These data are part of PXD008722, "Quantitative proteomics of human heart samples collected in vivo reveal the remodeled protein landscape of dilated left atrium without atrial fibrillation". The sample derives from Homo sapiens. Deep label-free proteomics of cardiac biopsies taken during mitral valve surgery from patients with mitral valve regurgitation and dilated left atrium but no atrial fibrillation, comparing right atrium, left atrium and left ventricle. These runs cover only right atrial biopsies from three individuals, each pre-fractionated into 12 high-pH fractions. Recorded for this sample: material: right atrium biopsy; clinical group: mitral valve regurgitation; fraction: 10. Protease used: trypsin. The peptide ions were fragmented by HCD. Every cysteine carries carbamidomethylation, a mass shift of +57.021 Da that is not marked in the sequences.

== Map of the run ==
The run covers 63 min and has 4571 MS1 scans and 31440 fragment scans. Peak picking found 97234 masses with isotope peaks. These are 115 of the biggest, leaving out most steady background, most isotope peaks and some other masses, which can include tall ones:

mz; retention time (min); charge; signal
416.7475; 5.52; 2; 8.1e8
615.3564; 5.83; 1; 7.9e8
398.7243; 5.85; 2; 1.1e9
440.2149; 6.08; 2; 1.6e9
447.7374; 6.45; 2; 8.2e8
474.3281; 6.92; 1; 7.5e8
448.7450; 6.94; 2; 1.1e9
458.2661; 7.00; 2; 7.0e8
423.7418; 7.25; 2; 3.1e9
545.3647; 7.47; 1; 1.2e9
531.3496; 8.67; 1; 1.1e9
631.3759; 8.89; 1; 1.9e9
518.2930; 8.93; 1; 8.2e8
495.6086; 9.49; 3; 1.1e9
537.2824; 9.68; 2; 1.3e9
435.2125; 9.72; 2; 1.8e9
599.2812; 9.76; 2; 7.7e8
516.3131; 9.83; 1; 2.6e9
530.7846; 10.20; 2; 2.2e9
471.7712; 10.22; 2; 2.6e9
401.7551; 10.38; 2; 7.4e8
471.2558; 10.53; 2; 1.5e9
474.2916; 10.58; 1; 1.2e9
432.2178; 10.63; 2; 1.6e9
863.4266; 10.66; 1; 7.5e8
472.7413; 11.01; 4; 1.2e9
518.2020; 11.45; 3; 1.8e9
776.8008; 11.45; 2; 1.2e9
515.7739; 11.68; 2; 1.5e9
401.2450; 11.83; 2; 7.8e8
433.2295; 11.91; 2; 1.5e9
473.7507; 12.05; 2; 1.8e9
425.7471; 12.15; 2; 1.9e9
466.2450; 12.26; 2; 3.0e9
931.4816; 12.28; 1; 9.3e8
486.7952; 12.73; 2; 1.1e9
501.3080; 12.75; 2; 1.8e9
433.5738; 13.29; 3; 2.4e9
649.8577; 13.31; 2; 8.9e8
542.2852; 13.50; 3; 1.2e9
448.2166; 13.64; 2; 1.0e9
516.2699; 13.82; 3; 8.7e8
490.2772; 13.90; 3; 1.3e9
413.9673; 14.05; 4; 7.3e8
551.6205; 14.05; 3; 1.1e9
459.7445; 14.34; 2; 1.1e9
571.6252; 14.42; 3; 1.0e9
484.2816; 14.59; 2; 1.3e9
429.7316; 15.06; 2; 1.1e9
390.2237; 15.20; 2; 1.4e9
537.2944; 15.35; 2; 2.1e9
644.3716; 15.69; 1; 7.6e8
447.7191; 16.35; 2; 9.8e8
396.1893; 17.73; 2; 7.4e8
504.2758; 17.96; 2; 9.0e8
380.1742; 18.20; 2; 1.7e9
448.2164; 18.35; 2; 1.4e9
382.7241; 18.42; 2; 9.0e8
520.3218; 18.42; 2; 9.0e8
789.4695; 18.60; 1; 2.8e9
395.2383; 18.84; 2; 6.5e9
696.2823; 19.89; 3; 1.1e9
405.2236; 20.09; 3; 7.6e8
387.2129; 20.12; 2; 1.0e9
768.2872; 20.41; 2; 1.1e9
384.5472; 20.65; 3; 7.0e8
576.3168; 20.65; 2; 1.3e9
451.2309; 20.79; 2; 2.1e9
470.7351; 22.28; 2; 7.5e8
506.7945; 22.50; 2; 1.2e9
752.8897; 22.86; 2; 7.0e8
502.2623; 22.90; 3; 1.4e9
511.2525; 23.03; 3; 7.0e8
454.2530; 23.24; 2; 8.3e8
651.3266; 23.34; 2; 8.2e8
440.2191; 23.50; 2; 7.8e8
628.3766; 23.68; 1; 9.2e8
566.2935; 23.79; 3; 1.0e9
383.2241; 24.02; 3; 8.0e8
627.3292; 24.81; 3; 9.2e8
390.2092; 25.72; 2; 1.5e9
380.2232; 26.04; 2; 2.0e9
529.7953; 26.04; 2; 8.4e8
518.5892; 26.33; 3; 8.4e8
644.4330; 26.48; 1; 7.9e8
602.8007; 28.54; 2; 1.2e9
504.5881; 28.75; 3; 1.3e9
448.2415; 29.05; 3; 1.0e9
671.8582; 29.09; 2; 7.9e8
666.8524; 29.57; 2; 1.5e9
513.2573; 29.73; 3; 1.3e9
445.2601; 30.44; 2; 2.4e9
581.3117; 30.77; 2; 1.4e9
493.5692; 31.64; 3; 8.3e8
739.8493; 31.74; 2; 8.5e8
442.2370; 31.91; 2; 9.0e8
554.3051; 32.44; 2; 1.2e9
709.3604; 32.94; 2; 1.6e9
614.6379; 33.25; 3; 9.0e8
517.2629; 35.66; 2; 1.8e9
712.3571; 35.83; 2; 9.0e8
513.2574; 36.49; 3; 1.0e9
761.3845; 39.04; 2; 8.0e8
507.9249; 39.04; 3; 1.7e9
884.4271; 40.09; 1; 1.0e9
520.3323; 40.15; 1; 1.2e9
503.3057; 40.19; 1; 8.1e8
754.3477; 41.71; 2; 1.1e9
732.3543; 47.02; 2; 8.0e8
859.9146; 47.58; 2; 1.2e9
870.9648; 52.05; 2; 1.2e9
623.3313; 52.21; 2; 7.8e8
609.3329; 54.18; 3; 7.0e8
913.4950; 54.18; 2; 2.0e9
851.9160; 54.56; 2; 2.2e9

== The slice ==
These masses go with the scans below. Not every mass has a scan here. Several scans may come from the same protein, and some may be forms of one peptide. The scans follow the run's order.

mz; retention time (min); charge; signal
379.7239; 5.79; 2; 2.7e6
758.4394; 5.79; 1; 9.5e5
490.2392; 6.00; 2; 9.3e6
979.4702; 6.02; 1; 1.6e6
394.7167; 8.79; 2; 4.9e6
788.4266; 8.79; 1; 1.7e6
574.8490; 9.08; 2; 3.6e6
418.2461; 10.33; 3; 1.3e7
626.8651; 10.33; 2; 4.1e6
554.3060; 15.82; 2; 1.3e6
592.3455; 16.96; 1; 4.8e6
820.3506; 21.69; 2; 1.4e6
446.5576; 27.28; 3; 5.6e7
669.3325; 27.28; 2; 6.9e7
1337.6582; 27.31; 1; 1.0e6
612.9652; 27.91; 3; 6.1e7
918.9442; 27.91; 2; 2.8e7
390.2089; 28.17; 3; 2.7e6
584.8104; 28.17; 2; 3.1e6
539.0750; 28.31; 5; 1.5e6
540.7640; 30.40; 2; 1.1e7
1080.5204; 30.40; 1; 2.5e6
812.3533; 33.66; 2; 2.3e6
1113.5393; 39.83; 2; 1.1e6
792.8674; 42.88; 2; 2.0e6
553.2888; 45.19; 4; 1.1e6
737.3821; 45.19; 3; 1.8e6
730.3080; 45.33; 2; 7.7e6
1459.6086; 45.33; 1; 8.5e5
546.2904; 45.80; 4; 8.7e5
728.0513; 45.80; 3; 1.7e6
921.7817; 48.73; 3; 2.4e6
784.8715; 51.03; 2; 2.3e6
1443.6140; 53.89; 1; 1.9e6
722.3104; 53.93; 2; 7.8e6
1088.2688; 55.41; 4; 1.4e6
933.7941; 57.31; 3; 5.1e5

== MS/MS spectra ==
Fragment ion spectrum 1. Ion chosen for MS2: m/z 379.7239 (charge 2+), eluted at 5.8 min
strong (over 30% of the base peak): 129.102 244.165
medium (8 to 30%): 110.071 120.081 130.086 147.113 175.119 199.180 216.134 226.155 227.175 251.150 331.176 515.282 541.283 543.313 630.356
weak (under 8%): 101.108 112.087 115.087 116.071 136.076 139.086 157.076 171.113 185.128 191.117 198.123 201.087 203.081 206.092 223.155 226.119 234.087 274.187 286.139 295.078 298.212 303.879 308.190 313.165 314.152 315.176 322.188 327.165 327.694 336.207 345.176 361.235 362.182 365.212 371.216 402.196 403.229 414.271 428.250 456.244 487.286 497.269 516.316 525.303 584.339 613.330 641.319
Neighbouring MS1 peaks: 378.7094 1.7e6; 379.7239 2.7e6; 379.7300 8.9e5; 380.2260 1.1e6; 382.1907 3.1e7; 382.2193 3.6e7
Best candidate: SKEGIPK, probability 0.99
Source protein: All-trans-retinol dehydrogenase [NAD(+)] ADH1B (ADH1B, P00325)
Matched peaks: K immonium 101.108, y1-H2O 129.102, y1-NH3 130.086, y1 147.113, b2-H2O 198.123, b2 216.134, y2-H2O 226.155, y2 244.165, b3-H2O 327.165, y6-NH3²⁺ 327.694, y6²⁺ 336.207, b3 345.176, b4 402.196, y4 414.271, int KEGI 428.250, a5 487.286, b5-H2O 497.269, b5 515.282, y5-H2O 525.303, y5 543.313

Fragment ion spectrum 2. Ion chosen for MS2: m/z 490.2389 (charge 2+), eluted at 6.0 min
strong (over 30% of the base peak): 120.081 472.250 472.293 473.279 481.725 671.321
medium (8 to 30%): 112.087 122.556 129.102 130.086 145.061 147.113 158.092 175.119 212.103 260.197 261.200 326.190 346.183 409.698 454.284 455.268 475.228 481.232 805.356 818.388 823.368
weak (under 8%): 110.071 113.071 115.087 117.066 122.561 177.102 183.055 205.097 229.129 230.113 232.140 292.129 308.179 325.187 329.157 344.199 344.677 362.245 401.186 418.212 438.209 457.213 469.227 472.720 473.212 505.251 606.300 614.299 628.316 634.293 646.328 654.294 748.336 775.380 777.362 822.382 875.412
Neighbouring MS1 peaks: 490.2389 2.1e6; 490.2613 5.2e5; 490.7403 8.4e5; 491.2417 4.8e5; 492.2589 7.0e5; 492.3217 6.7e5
Best candidate: SGFGRENGR, probability 0.99
Source protein: 4-trimethylaminobutyraldehyde dehydrogenase (ALDH9A1, P49189)
Matched peaks: R-NH3 immonium 112.087, a2 117.066, F immonium 120.081, b2 145.061, y1-NH3 158.092, y1 175.119, int GF-CO 177.102, int GF 205.097, y2 232.140, b3 292.129, y3-NH3 329.157, y6²⁺ 344.677, y3 346.183, y7-NH3²⁺ 409.698, y7²⁺ 418.212, y8-NH3²⁺ 438.209, y4-H2O 457.213, y4 475.228, prec-H2O²⁺ 481.232, prec-NH3²⁺ 481.725, b5 505.251, a6 606.300, y5-NH3 614.299, b6 634.293, y6-NH3 671.321, b7 748.336, a8 777.362, b8 805.356, y7-NH3 818.388, y8-NH3 875.412

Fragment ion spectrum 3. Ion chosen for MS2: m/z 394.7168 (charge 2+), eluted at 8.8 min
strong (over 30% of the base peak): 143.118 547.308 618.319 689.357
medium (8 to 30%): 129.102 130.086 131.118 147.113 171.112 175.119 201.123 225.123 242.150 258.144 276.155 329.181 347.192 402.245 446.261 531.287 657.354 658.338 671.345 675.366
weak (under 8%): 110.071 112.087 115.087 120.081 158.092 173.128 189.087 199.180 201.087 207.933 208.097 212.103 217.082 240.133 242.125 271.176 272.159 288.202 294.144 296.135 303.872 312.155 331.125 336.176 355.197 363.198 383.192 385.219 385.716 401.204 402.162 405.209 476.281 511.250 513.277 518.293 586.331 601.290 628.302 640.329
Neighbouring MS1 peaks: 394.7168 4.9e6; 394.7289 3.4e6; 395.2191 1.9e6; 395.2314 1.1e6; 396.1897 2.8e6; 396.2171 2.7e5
Best candidate: VASENLR, probability 0.99
Source protein: Nuclear mitotic apparatus protein 1 (NUMA1, Q14980)
Matched peaks: R-NH3 immonium 112.087, a2 143.118, y1-NH3 158.092, b2 171.112, y1 175.119, int SE-CO 189.087, int SE 217.082, b3-H2O 240.133, b3 258.144, y2-NH3 271.176, y2 288.202, int SEN 331.125, y6-H2O²⁺ 336.176, y3-NH3 385.219, int ASEN 402.162, y3 402.245, y4-H2O 513.277, y4 531.287, y5-NH3 601.290, y5 618.319, y6-H2O 671.345, y6 689.357

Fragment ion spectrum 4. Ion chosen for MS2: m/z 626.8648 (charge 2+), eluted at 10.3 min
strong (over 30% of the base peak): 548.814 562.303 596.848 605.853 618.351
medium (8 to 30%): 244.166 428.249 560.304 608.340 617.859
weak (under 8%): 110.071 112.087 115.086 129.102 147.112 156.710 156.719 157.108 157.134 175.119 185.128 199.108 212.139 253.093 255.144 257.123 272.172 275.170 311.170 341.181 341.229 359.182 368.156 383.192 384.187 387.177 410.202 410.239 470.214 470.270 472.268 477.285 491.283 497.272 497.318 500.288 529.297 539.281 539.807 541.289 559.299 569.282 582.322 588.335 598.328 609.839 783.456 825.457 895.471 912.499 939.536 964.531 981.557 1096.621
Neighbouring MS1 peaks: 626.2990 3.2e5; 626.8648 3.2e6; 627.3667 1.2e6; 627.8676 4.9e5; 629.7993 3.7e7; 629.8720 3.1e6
Best candidate: ALREQLNRPR, probability 0.99
Source protein: Small ribosomal subunit protein mS34 (MRPS34, P82930)
Matched peaks: R-NH3 immonium 112.087, y1-H2O 157.108, a2 157.134, y1 175.119, b2 185.128, y2-NH3 255.144, y2 272.172, b3 341.229, b4 470.270, b8²⁺ 491.283, b9²⁺ 539.807, b5 598.328, prec-H2O²⁺ 617.859, prec-NH3²⁺ 618.351, y6 783.456, b7 825.457, y7-NH3 895.471, y7 912.499, b8-NH3 964.531, b8 981.557

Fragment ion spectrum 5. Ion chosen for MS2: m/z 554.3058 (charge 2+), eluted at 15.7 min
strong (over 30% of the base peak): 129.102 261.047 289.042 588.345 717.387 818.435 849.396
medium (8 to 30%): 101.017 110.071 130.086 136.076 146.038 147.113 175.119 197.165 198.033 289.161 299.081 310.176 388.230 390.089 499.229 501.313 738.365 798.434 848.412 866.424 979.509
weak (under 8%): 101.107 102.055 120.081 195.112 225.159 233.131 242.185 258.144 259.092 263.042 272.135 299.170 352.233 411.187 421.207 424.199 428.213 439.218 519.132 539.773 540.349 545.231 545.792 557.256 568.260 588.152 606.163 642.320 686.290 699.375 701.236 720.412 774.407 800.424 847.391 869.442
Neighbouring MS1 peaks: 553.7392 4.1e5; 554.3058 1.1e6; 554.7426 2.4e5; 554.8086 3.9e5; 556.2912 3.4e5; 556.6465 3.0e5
Best candidate: KIQGIEEYK, probability 0.99
Source protein: Cytoplasmic dynein 1 light intermediate chain 1 (DYNC1LI1, Q9Y6G9)
Matched peaks: a1 101.107, E immonium 102.055, y1-H2O 129.102, y1-NH3 130.086, Y immonium 136.076, y1 147.113, b2-NH3 225.159, b2 242.185, int IQG 299.170, y2 310.176, b3-H2O 352.233, y3-H2O 421.207, int QGIE 428.213, y3 439.218, b5 540.349, prec-NH3²⁺ 545.792, y4 568.260, y6 738.365, b7 798.434, y7-H2O 848.412, y7-NH3 849.396, y7 866.424, y8 979.509

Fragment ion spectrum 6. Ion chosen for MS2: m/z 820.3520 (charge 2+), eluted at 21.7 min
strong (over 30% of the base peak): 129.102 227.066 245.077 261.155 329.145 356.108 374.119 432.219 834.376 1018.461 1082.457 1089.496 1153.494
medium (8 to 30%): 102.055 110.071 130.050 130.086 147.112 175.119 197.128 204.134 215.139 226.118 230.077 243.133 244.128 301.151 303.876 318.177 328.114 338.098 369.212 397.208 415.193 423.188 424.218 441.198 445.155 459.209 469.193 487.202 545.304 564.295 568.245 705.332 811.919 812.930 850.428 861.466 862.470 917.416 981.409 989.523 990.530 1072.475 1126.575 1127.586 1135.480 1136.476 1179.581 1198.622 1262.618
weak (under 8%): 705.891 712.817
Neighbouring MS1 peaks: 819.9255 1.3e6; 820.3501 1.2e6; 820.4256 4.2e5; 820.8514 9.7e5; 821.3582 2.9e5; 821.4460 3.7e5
Best candidate: EDEIATM(+15.99)ECINNGK, probability 0.99
Source protein: 4-trimethylaminobutyraldehyde dehydrogenase (ALDH9A1, P49189)
Matched peaks: a1 102.055, y1-H2O 129.102, y1-NH3 130.086, y1 147.112, y2 204.134, int EI-CO 215.139, b2-H2O 227.066, int EI 243.133, b2 245.077, y3-NH3 301.151, y3 318.177, b3-H2O 356.108, b3 374.119, y4-NH3 415.193, y4 432.219, a4 459.209, b4-H2O 469.193, b4 487.202, y5 545.304, y10-H2O²⁺ 568.245, y6 705.332, y7 834.376, y8-CH4SO 917.416, y8 981.409, y9-CH4SO 1018.461, y9 1082.457, y10-CH4SO 1089.496, y10-H2O 1135.480, y10-NH3 1136.476, y10 1153.494

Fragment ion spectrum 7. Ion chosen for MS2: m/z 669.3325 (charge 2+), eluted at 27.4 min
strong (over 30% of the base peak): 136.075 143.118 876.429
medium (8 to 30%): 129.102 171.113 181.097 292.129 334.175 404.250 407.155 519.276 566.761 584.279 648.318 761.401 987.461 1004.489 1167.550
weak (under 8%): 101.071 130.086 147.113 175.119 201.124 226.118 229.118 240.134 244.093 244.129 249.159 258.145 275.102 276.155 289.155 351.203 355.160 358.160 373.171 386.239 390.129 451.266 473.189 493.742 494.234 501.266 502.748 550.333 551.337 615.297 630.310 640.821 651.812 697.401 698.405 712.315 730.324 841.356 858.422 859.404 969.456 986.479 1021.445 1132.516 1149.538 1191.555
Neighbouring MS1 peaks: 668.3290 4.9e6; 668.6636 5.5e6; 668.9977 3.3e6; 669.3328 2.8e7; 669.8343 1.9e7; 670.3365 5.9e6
Best candidate: GLYQDLEDKEK, probability 0.99
Source protein: Inactive ADP-ribosyltransferase ARH2 (ADPRHL1, Q8NDY3)
Matched peaks: Q immonium 101.071, y1-H2O 129.102, y1-NH3 130.086, Y immonium 136.075, a2 143.118, y1 147.113, b2 171.113, int DL-CO 201.124, int DL 229.118, int QD 244.093, int DK 244.129, y2-H2O 258.145, y2 276.155, int YQ 292.129, b3 334.175, int EDK-H2O 355.160, int DLE 358.160, int EDK 373.171, y3-H2O 386.239, y3 404.250, int YQD 407.155, int DLED 473.189, y8-H2O²⁺ 493.742, y8-NH3²⁺ 494.234, y4-H2O 501.266, y8²⁺ 502.748, y4 519.276, y9²⁺ 584.279, y5-H2O 630.310, y10²⁺ 640.821, y5 648.318, y6 761.401, y7-H2O 858.422, y7-NH3 859.404, y7 876.429, y8-H2O 986.479, y8-NH3 987.461, y8 1004.489, y9-H2O 1149.538, y9 1167.550, b10 1191.555

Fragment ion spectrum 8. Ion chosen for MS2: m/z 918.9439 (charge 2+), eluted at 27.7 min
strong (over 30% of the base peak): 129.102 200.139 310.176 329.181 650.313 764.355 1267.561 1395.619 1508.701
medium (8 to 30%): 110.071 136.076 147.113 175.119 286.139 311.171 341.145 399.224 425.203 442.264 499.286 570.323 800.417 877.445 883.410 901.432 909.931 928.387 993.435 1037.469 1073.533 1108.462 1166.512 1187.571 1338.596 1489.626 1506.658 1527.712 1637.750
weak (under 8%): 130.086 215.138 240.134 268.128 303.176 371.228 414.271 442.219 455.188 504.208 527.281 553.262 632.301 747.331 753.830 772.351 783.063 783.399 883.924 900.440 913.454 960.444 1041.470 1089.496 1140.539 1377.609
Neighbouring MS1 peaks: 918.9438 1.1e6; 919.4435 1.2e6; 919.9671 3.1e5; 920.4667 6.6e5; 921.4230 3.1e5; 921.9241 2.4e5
Best candidate: AKELGATECINPQDYK, probability 0.99
Source protein: All-trans-retinol dehydrogenase [NAD(+)] ADH1B (ADH1B, P00325) (or a close relative)
Matched peaks: y1-H2O 129.102, y1-NH3 130.086, Y immonium 136.076, y1 147.113, b2 200.139, y2 310.176, b3-H2O 311.171, b3 329.181, int PQD 341.145, int KEL 371.228, a4 414.271, y3 425.203, b4 442.264, int NPQD 455.188, b5 499.286, int TECI 504.208, y4 553.262, b6 570.323, y5-H2O 632.301, y5 650.313, y6-NH3 747.331, y6 764.355, b8 800.417, y7 877.445, prec-H2O²⁺ 909.931, b9 960.444, y8 1037.469, b10 1073.533, y9 1166.512, b11 1187.571, y10 1267.561, y11 1338.596, y12-H2O 1377.609, y12 1395.619, y13 1508.701, b14 1527.712, y14 1637.750

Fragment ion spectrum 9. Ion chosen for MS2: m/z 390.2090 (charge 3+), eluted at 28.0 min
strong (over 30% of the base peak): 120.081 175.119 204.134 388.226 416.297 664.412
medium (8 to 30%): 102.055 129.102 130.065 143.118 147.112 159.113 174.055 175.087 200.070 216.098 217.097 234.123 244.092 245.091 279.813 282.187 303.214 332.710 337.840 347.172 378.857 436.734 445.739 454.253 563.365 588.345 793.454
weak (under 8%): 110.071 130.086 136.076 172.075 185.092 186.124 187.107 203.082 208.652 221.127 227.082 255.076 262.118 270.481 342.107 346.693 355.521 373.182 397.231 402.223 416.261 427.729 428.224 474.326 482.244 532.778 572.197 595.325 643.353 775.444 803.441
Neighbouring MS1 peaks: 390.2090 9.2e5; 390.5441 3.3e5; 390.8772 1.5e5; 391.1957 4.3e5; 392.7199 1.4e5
Best candidate: NFNETFLKR, probability 0.99
Source protein: N-alpha-acetyltransferase 15, NatA auxiliary subunit (NAA15, Q9BXJ9)
Matched peaks: E immonium 102.055, F immonium 120.081, y1 175.119, y3²⁺ 208.652, int NE-CO 216.098, a2 234.123, int NE 244.092, b2-NH3 245.091, b2 262.118, y4²⁺ 282.187, y2 303.214, y5²⁺ 332.710, y6-H2O²⁺ 388.226, y6²⁺ 397.231, y3 416.297, y7-NH3²⁺ 445.739, y7²⁺ 454.253, y4 563.365, y5 664.412, y6-H2O 775.444, y6 793.454

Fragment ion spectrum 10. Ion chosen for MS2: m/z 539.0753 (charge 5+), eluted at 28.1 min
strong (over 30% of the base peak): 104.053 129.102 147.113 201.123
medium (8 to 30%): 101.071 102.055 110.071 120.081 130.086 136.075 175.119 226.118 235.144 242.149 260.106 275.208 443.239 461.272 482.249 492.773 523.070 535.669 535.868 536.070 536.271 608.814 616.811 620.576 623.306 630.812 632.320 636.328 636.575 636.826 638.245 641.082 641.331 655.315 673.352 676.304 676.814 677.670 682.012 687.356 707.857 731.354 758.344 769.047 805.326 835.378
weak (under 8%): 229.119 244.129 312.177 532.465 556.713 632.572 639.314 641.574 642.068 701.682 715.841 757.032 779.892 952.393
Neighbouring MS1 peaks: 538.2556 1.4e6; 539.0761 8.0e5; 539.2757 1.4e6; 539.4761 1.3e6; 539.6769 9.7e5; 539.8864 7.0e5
Best candidate: TVSHLYQESISKQQPHISNEAHR with an M+2 precursor, probability 0.50
Source protein: Protein TANC1 (TANC1, Q9C0D5), if the peptide is right
Matched peaks: Q immonium 101.071, E immonium 102.055, H immonium 110.071, Y immonium 136.075, y1 175.119, b2 201.123, y2 312.177, b11²⁺ 623.306, b12²⁺ 687.356

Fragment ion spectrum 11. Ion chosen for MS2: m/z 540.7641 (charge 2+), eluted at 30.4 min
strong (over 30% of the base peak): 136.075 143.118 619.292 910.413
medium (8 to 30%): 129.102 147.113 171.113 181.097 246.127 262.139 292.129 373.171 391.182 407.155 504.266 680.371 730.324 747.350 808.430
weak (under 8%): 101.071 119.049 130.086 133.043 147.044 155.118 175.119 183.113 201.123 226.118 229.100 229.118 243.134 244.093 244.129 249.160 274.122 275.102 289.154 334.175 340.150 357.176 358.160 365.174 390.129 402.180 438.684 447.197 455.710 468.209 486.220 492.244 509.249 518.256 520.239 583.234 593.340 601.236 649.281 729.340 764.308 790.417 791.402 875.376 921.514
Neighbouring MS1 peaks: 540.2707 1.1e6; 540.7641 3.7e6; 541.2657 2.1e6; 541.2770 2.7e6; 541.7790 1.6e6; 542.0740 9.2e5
Compared with scan 7, the neutral mass is about 257.14 Da lighter. Recurring here: that scan's b2, b3 and y1. Moved by the same mass: that scan's y4 to 262.139 (y2 here), y5 to 391.182 (y3 here), y6 to 504.266 (y4 here), y7 to 619.292 (y5 here), y8 to 747.350 (y6 here).
Best candidate: GLYQDLEDK, probability 0.99
Source protein: Inactive ADP-ribosyltransferase ARH2 (ADPRHL1, Q8NDY3)
Matched peaks: Q immonium 101.071, y1-H2O 129.102, y1-NH3 130.086, Y immonium 136.075, a2 143.118, y1 147.113, b2 171.113, int DL-CO 201.123, int DL 229.118, int LE 243.134, int QD 244.093, y2-H2O 244.129, y2 262.139, int YQ 292.129, b3 334.175, int DLE-H2O 340.150, int QDL 357.176, int DLE 358.160, y6-H2O²⁺ 365.174, y3-H2O 373.171, y3 391.182, int YQD 407.155, y7-NH3²⁺ 447.197, y7²⁺ 455.710, int QDLE 486.220, y4 504.266, int LYQD 520.239, y5 619.292, y6-H2O 729.340, y6-NH3 730.324, y6 747.350, y7 910.413

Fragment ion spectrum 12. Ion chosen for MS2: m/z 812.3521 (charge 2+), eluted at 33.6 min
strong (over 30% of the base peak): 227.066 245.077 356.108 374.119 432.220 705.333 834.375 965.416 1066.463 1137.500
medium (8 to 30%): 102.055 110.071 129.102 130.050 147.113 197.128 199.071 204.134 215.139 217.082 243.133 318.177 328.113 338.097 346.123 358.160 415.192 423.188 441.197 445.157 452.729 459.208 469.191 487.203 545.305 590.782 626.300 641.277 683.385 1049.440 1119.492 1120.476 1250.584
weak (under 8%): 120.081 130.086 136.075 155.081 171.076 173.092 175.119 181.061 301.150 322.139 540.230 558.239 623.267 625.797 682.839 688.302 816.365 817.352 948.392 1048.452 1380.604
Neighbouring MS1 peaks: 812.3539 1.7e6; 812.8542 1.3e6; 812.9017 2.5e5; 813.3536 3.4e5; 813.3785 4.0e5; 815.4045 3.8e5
Against scan 6, this peptide measures about 16.00 Da lighter. Recurring here: scan 6's b4, y1, y2, y3, y4, y5, y6 and y7. Moved by the same mass: that scan's y8 to 965.416, y9 to 1066.463, y10 to 1137.500.
Best candidate: EDEIATMECINNGK, probability 0.99
Source protein: 4-trimethylaminobutyraldehyde dehydrogenase (ALDH9A1, P49189)
Matched peaks: a1 102.055, y1-H2O 129.102, y1-NH3 130.086, y1 147.113, int AT-H2O 155.081, int AT 173.092, y2 204.134, int EI-CO 215.139, a2 217.082, b2-H2O 227.066, int EI 243.133, b2 245.077, y3-NH3 301.150, y3 318.177, a3 346.123, b3-H2O 356.108, int DEI 358.160, b3 374.119, y4-NH3 415.192, y4 432.220, a4 459.208, b4-H2O 469.191, b4 487.203, b5-H2O 540.230, y5 545.305, b5 558.239, y11²⁺ 625.797, b6-H2O 641.277, y6-NH3 688.302, y6 705.333, y7-H2O 816.365, y7-NH3 817.352, y7 834.375, y8-NH3 948.392, y8 965.416, y9-H2O 1048.452, y9-NH3 1049.440, y9 1066.463, y10-H2O 1119.492, y10-NH3 1120.476, y10 1137.500, y11 1250.584

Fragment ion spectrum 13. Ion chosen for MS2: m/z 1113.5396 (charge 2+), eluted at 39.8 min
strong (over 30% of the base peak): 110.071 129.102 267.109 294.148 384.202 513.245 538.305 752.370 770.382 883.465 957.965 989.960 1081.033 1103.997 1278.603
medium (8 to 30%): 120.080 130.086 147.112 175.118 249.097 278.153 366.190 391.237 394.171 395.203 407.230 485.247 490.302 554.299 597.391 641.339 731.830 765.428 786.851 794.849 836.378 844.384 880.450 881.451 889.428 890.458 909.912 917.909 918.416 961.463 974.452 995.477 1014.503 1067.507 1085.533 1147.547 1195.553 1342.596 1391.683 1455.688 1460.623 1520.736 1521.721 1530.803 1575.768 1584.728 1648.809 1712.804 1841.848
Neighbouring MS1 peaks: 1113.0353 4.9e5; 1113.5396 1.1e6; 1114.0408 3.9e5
Best candidate: FVHEKEIM(+15.99)AEDDQVFLMK with an M+1 precursor, probability 0.99
Source protein: Cytoplasmic dynein 1 light intermediate chain 1 (DYNC1LI1, Q9Y6G9)
Matched peaks: H immonium 110.071, F immonium 120.080, y1-H2O 129.102, y1-NH3 130.086, y1 147.112, int HE-H2O 249.097, int HE 267.109, y2 278.153, b3-H2O 366.190, b3 384.202, y3 391.237, int HEK 395.203, a4 485.247, b4 513.245, y4 538.305, b5 641.339, b6-H2O 752.370, y6 765.428, b6 770.382, b13²⁺ 794.849, b14²⁺ 844.384, y7 880.450, y7 M+1 881.451, b7 883.465, b15²⁺ 917.909, b15²⁺ M+1 918.416, y16-CH4SO²⁺ 957.965, b16²⁺ 974.452, y16²⁺ 989.960, y8 995.477, prec-CH4SO²⁺ 1081.033, y10 1195.553, y11-CH4SO 1278.603, y11 1342.596, y12-CH4SO 1391.683, y12 1455.688, b12 1460.623, y13 1584.728, y14-CH4SO 1648.809, y14 1712.804, y15 1841.848

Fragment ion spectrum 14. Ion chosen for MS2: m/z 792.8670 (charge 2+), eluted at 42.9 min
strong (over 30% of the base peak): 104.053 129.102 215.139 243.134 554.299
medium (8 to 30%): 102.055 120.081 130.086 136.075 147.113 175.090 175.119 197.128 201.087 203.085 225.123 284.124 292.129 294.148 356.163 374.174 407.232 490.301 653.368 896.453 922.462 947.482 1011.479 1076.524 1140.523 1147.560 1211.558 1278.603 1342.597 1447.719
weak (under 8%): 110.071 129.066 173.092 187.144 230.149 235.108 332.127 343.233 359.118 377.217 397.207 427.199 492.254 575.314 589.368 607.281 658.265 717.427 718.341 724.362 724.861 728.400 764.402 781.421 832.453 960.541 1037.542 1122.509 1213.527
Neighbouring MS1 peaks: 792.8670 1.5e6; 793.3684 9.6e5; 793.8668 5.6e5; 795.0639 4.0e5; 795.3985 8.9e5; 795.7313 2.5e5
Best candidate: EIMAEDDQVFLM(+15.99)K, probability 0.99
Source protein: Cytoplasmic dynein 1 light intermediate chain 1 (DYNC1LI1, Q9Y6G9)
Matched peaks: a1 102.055, M immonium 104.053, F immonium 120.081, y1-H2O 129.102, y1-NH3 130.086, y1 147.113, int AE-CO 173.092, int MA-CO 175.090, int AE 201.087, int MA 203.085, a2 215.139, b2-H2O 225.123, y2-CH4SO 230.149, b2 243.134, y2 294.148, int MAE 332.127, y3-CH4SO 343.233, b3-H2O 356.163, int DDQ 359.118, b3 374.174, y3 407.232, b4-H2O 427.199, y4-CH4SO 490.301, y4 554.299, y5-CH4SO 589.368, y5 653.368, y6-CH4SO 717.427, y6-NH3 764.402, y6 781.421, y7-CH4SO 832.453, y7 896.453, y8-CH4SO 947.482, y8 1011.479, y9-CH4SO 1076.524, y9-H2O 1122.509, y9 1140.523, y10-CH4SO 1147.560, y10 1211.558, y11-CH4SO 1278.603, y11 1342.597

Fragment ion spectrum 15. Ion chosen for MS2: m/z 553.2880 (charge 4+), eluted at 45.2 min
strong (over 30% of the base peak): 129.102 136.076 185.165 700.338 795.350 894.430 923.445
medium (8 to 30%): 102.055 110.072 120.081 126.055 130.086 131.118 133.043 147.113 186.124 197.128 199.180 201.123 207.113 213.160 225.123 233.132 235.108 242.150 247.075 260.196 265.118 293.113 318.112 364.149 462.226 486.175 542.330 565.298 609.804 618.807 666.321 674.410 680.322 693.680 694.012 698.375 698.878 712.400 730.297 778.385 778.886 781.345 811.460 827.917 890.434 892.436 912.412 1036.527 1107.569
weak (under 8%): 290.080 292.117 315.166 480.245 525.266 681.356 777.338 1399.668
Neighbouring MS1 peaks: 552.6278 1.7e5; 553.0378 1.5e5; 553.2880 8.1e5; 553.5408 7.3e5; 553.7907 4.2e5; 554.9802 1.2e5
Best candidate: LQGKEVGVYEALKDDSW(+31.99)LK, probability 0.85
Source protein: Malate dehydrogenase, cytoplasmic (MDH1, P40925)
Matched peaks: E immonium 102.055, y1-H2O 129.102, y1-NH3 130.086, Y immonium 136.076, y1 147.113, b2-NH3 225.123, b2 242.150, y2 260.196, int GKE 315.166, int YEA 364.149, y7²⁺ 462.226, y4 565.298, y10-H2O²⁺ 609.804, y10²⁺ 618.807, y5 680.322, y11²⁺ 700.338, b7 712.400, y6-H2O 777.338, y13²⁺ 778.385, y13²⁺ M+1 778.886, y6 795.350, b8 811.460, y14²⁺ 827.917, y15²⁺ 892.436, y7 923.445, y8 1036.527, y9 1107.569, y11 1399.668

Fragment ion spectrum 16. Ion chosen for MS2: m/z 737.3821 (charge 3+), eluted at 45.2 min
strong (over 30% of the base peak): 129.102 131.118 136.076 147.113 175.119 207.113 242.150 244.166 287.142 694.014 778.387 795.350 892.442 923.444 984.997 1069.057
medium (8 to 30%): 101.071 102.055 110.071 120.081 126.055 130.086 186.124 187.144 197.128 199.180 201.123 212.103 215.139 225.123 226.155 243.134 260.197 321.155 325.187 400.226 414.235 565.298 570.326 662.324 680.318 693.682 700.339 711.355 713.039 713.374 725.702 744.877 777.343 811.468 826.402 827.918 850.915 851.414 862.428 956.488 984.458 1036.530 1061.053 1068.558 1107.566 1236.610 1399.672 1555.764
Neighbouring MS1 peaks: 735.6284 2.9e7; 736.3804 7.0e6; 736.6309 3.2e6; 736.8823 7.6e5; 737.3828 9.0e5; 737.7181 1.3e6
The same neutral mass as scan 15, at another charge and at about the same time. Shared peaks include that scan's y7, y8, y9, y11, y11²⁺, y13²⁺, y14²⁺ and y15²⁺.
Best candidate: LQGKEVGVYEALKDDSW(+31.99)LK, probability 0.90
Source protein: Malate dehydrogenase, cytoplasmic (MDH1, P40925)
Matched peaks: Q immonium 101.071, E immonium 102.055, y1-H2O 129.102, y1-NH3 130.086, Y immonium 136.076, y1 147.113, int GK 186.124, b2-NH3 225.123, b2 242.150, y2 260.197, int GKEV 414.235, y4 565.298, y5 680.318, y11²⁺ 700.339, y6-H2O 777.343, y13²⁺ 778.387, y6 795.350, b8 811.468, y14²⁺ 827.918, y15²⁺ 892.442, y7 923.444, y16²⁺ 956.488, y17²⁺ 984.997, y8 1036.530, y9 1107.566, y10 1236.610, y11 1399.672, y13 1555.764

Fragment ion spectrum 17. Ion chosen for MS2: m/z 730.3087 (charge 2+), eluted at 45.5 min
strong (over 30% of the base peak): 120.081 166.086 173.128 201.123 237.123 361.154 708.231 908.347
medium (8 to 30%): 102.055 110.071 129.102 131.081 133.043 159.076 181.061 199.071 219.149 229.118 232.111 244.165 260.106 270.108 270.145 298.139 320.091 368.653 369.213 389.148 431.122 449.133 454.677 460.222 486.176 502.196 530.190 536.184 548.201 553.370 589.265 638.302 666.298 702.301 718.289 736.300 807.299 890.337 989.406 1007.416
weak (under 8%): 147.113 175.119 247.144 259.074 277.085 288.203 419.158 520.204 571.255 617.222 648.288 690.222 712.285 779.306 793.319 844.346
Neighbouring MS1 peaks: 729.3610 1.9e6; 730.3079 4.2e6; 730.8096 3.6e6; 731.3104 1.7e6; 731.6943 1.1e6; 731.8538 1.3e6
Best candidate: TVCVEM(+15.99)GDVESAF, probability 0.99
Source protein: 4-trimethylaminobutyraldehyde dehydrogenase (ALDH9A1, P49189)
Matched peaks: E immonium 102.055, F immonium 120.081, int SA-CO 131.081, C(cam) immonium 133.043, int SA 159.076, y1 166.086, a2 173.128, b2 201.123, int VE 229.118, int VC-CO 232.111, y2 237.123, int EM(+15.99)-H2O 259.074, int VC 260.106, int EM(+15.99) 277.085, int M(+15.99)GD 320.091, b3 361.154, int CVE 389.148, int M(+15.99)GDV 419.158, int EM(+15.99)GD 449.133, b4 460.222, int CVEM(+15.99) 536.184, b5-H2O 571.255, b5 589.265, b6-H2O 718.289, b6 736.300, b7 793.319, b8-CH4SO 844.346, b8-H2O 890.337, b8 908.347, b9-H2O 989.406, b9 1007.416

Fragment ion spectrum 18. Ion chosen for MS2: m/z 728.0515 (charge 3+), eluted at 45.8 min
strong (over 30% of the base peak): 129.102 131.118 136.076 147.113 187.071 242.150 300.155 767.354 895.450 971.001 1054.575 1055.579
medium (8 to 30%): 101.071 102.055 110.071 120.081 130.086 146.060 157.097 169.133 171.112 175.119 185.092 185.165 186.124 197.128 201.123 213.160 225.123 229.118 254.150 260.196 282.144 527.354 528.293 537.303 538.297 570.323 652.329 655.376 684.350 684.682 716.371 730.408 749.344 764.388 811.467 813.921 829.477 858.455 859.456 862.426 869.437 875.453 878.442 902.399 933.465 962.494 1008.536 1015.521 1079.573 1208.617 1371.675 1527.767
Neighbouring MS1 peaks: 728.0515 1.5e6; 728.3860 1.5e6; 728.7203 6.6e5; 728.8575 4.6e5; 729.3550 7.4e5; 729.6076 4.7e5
Relative to scan 15, the neutral mass is about 27.99 Da lighter. Shared peaks include scan 15's b2, b8, y1 and y2. Moved by the same mass: that scan's y4 to 537.303, y5 to 652.329, y6 to 767.354, y7 to 895.450, y8 to 1008.536.
Best candidate: LQGKEVGVYEALKDDSW(+3.99)LK, probability 0.90
Source protein: Malate dehydrogenase, cytoplasmic (MDH1, P40925)
Matched peaks: Q immonium 101.071, E immonium 102.055, y1-H2O 129.102, y1-NH3 130.086, Y immonium 136.076, y1 147.113, int VG 157.097, int GK 186.124, int EV-CO 201.123, b2-NH3 225.123, int EV 229.118, b2 242.150, y2 260.196, b3-NH3 282.144, y4 537.303, b5-H2O 538.297, y5 652.329, b6 655.376, y6-H2O 749.344, y13²⁺ 764.388, y6 767.354, b8 811.467, y14²⁺ 813.921, y15-H2O²⁺ 869.437, y15²⁺ 878.442, y7 895.450, y17-NH3²⁺ 962.494, y17²⁺ 971.001, y8 1008.536, y9 1079.573, y10 1208.617, y11 1371.675, y13 1527.767

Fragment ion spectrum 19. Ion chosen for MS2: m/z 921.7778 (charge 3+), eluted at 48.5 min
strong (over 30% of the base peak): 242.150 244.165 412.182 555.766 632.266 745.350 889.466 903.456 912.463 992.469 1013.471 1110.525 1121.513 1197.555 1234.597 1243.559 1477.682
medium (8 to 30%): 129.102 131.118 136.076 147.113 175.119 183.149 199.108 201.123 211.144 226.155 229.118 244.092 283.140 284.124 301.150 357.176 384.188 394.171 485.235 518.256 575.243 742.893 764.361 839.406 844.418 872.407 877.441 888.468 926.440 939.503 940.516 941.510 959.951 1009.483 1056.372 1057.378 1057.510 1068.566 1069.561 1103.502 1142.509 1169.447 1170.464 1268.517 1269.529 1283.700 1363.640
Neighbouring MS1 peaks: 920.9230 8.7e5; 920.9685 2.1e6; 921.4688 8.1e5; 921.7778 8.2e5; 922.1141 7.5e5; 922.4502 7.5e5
Best candidate: TSDPTQDLHFTPLLSPSSSTSASSTAK, probability 0.90
Source protein: Protein TANC1 (TANC1, Q9C0D5)
Matched peaks: y1-H2O 129.102, y1 147.113, y2-NH3 201.123, int QDL 357.176, y12²⁺ 555.766, y9 839.406, y10 926.440, y11 1013.471, y12 1110.525, b10 1142.509, y13 1197.555, b11 1243.559

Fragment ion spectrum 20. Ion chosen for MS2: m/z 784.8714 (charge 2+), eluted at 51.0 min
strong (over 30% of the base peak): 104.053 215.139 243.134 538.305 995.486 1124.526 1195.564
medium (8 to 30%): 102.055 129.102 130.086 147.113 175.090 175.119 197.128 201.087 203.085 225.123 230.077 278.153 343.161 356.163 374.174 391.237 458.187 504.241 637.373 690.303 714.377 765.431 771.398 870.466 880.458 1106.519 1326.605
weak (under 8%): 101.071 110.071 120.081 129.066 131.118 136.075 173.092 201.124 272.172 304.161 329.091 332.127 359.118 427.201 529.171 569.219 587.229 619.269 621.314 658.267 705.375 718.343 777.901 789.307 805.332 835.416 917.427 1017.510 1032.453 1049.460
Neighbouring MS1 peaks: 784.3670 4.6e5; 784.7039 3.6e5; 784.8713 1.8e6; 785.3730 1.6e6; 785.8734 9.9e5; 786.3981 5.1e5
Compared with scan 14, the neutral mass is about 15.99 Da lighter. Recurring here: that scan's b2, b3 and y1. Moved by the same mass: that scan's y2 to 278.153, y3 to 391.237, y4 to 538.305, y5 to 637.373, y6 to 765.431.
Best candidate: EIMAEDDQVFLMK, probability 0.99
Source protein: Cytoplasmic dynein 1 light intermediate chain 1 (DYNC1LI1, Q9Y6G9)
Matched peaks: Q immonium 101.071, a1 102.055, M immonium 104.053, F immonium 120.081, y1-H2O 129.102, y1-NH3 130.086, y1 147.113, int AE-CO 173.092, int MA-CO 175.090, int AE 201.087, int MA 203.085, a2 215.139, b2-H2O 225.123, b2 243.134, y2 278.153, int MAE 332.127, int DQV 343.161, b3-H2O 356.163, int DDQ 359.118, b3 374.174, y3 391.237, b4-H2O 427.201, int DDQV 458.187, y4 538.305, y5 637.373, y6 765.431, y7 880.458, y8 995.486, y9-H2O 1106.519, y9 1124.526, y10 1195.564, y11 1326.605

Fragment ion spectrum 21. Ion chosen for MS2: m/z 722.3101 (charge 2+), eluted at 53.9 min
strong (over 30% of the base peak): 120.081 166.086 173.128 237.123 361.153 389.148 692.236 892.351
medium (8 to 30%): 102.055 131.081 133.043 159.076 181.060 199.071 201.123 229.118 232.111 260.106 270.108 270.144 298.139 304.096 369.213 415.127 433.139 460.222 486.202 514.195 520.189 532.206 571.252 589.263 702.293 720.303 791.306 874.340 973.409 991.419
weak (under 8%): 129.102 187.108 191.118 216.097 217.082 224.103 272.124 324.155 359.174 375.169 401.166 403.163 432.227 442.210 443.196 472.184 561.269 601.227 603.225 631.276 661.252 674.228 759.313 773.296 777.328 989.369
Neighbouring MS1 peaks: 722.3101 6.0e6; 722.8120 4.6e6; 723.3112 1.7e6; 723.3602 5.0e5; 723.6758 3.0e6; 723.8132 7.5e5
Against scan 17, the neutral mass is about 16.00 Da lighter. Recurring here: that scan's b2, b3, b4, b5, y1 and y2. Moved by the same mass: that scan's b6 to 720.303, b7 to 777.328, b8 to 892.351, b9 to 991.419.
Best candidate: TVCVEMGDVESAF, probability 0.99
Source protein: 4-trimethylaminobutyraldehyde dehydrogenase (ALDH9A1, P49189)
Matched peaks: E immonium 102.055, F immonium 120.081, int SA-CO 131.081, C(cam) immonium 133.043, int SA 159.076, y1 166.086, a2 173.128, int ES-H2O 199.071, b2 201.123, int ES 217.082, int VE 229.118, int VC-CO 232.111, y2 237.123, int VC 260.106, int GDV 272.124, int MGD 304.096, y3 324.155, int VCV 359.174, b3 361.153, int CVE 389.148, int GDVE 401.166, int MGDV 403.163, a4 432.227, int EMGD 433.139, b4-H2O 442.210, b4 460.222, int CVEM 520.189, a5 561.269, b5-H2O 571.252, b5 589.263, b6-H2O 702.293, b6 720.303, b7-H2O 759.313, b7 777.328, b8-H2O 874.340, b8 892.351, b9-H2O 973.409, b9 991.419

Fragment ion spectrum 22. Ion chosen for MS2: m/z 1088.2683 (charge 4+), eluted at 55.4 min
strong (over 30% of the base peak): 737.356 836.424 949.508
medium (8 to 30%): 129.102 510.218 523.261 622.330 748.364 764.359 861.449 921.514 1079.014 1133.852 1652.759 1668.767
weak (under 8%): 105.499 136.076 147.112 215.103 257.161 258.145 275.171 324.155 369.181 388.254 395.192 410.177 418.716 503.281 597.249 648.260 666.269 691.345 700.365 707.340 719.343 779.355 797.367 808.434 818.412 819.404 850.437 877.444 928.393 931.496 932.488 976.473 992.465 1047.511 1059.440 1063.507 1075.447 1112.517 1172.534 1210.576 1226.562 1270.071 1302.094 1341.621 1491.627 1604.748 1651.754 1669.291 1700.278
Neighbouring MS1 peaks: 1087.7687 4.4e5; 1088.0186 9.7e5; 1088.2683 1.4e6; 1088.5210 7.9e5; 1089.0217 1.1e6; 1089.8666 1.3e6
Best candidate: HSNALVDVLPPEADSSIMM(+15.99)LTSDQKPDVMYADIGGMDIQK with an M+2 precursor, probability 0.50; or HSNALVDVLPPEADSSIM(+15.99)MLTSDQKPDVMYADIGGMDIQK with an M+2 precursor, probability 0.45
Positional isomers that this scan does not fully resolve.
Source protein: 26S proteasome regulatory subunit 6B (PSMC4, P43686)
Matched peaks (best match): y1-H2O 129.102, Y immonium 136.076, y1 147.112, int VD 215.103, y2-H2O 257.161, y2-NH3 258.145, y2 275.171, int PPE 324.155, b7²⁺ 369.181, y3 388.254, int PPEA 395.192, b4 410.177, b8²⁺ 418.716, y4 503.281, int PPEAD 510.218, b5 523.261, int PPEADS 597.249, b6 622.330, y6 691.345, b7-H2O 719.343, b7 737.356, y7 748.364, a8 808.434, b8-H2O 818.412, b8-NH3 819.404, b8 836.424, y8 861.449, a9 921.514, b9-H2O 931.496, b9-NH3 932.488, b9 949.508, y9 976.473, y10 1047.511, y31³⁺ 1133.852, y11 1210.576, y23²⁺ 1302.094, y12 1341.621, y30²⁺ 1651.754, y15 1652.759, y31²⁺ 1700.278

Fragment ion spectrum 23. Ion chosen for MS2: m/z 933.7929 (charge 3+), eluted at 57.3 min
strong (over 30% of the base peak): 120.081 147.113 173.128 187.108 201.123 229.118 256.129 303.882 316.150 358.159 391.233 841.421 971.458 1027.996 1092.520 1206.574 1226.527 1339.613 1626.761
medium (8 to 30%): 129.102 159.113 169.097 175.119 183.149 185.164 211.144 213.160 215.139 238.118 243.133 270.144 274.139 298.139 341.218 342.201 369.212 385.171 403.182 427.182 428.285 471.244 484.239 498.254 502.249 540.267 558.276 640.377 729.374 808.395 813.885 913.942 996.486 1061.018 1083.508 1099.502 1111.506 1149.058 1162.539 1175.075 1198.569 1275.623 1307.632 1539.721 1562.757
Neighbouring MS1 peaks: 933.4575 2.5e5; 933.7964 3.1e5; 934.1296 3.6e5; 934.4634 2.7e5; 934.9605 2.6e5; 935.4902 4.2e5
Best candidate: VSSIDLEIDSLSSLLDDM(+15.99)TKNDPFK with an M+1 precursor, probability 0.99
Source protein: Zyxin (ZYX, Q15942)
Matched peaks: F immonium 120.081, y1-H2O 129.102, y1 147.113, a2 159.113, b2-H2O 169.097, int SI-CO 173.128, b2 187.108, int SI 201.123, int LE-CO 215.139, int ID 229.118, int LE 243.133, b3-H2O 256.129, b3 274.139, int SID-H2O 298.139, int SID 316.150, int IDL 342.201, int DLE 358.159, b4-H2O 369.212, y3 391.233, int SSID 403.182, int IDLE 471.244, b5-H2O 484.239, b5 502.249, y14²⁺ 813.885, y16²⁺ 913.942, y17²⁺ 971.458, y8 996.486, y18²⁺ 1027.996, y19-H2O²⁺ 1083.508, y19²⁺ 1092.520, y9 1111.506, y20²⁺ 1149.058, y10-CH4SO 1162.539, y21²⁺ 1206.574, y10 1226.527, y11-CH4SO 1275.623, y11 1339.613, y13 1539.721, y14-CH4SO 1562.757, y14 1626.761

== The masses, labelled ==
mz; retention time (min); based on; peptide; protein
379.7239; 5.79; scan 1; SKEGIPK; ADH1B
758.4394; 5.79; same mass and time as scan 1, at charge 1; SKEGIPK; ADH1B
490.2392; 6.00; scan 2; SGFGRENGR; ALDH9A1
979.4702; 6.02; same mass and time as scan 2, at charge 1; SGFGRENGR; ALDH9A1
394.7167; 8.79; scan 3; VASENLR; NUMA1
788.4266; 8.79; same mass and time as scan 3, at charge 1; VASENLR; NUMA1
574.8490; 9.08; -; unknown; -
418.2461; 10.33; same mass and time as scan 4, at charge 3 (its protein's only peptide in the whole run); ALREQLNRPR; MRPS34 (rests on one peptide)
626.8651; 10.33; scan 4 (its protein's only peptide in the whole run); ALREQLNRPR; MRPS34 (rests on one peptide)
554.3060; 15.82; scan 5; KIQGIEEYK; DYNC1LI1
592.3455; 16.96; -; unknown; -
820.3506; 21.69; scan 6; EDEIATM(+15.99)ECINNGK; ALDH9A1
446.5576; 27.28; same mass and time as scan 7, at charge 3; GLYQDLEDKEK; ADPRHL1
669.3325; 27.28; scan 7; GLYQDLEDKEK; ADPRHL1
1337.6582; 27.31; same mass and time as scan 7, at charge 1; GLYQDLEDKEK; ADPRHL1
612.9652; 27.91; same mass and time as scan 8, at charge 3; AKELGATECINPQDYK; ADH1B (or a close relative)
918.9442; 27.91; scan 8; AKELGATECINPQDYK; ADH1B (or a close relative)
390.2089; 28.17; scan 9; NFNETFLKR; NAA15
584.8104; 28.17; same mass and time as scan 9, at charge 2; NFNETFLKR; NAA15
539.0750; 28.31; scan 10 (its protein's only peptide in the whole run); TVSHLYQESISKQQPHISNEAHR with an M+2 precursor (uncertain); TANC1, if the peptide is right (rests on one peptide)
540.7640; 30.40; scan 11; GLYQDLEDK; ADPRHL1
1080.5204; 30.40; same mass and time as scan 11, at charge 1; GLYQDLEDK; ADPRHL1
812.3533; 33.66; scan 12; EDEIATMECINNGK; ALDH9A1
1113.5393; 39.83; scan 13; FVHEKEIM(+15.99)AEDDQVFLMK with an M+1 precursor; DYNC1LI1
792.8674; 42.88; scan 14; EIMAEDDQVFLM(+15.99)K; DYNC1LI1
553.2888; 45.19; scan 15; LQGKEVGVYEALKDDSW(+31.99)LK; MDH1
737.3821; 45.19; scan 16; LQGKEVGVYEALKDDSW(+31.99)LK; MDH1
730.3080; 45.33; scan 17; TVCVEM(+15.99)GDVESAF; ALDH9A1
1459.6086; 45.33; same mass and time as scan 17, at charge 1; TVCVEM(+15.99)GDVESAF; ALDH9A1
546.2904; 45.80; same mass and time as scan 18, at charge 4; LQGKEVGVYEALKDDSW(+3.99)LK; MDH1
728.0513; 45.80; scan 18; LQGKEVGVYEALKDDSW(+3.99)LK; MDH1
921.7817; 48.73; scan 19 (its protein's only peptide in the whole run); TSDPTQDLHFTPLLSPSSSTSASSTAK; TANC1 (rests on one peptide)
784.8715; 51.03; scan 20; EIMAEDDQVFLMK; DYNC1LI1
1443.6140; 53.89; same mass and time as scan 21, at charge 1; TVCVEMGDVESAF; ALDH9A1
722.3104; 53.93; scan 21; TVCVEMGDVESAF; ALDH9A1
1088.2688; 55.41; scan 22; HSNALVDVLPPEADSSIMM(+15.99)LTSDQKPDVMYADIGGMDIQK with an M+2 precursor (site uncertain); PSMC4
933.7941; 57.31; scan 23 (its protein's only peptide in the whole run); VSSIDLEIDSLSSLLDDM(+15.99)TKNDPFK with an M+1 precursor; ZYX (rests on one peptide)

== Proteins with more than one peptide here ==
- Scans 1 and 8: 2 peptides of All-trans-retinol dehydrogenase [NAD(+)] ADH1B (ADH1B, P00325). These scans cover residues 233-248 and 325-331 of its 375 residues. 1 of the peptides could also come from a close relative.
- Scans 2, 6, 12, 17 and 21: 3 peptides of 4-trimethylaminobutyraldehyde dehydrogenase (ALDH9A1, P49189). These scans cover residues 88-101, 463-471 and 482-494 of its 494 residues.
- Scans 5, 13, 14 and 20: 3 peptides of Cytoplasmic dynein 1 light intermediate chain 1 (DYNC1LI1, Q9Y6G9). These scans cover residues 86-94 and 361-378 of its 523 residues.
- Scans 7 and 11: 2 peptides of Inactive ADP-ribosyltransferase ARH2 (ADPRHL1, Q8NDY3). These scans cover residues 328-338 of its 354 residues.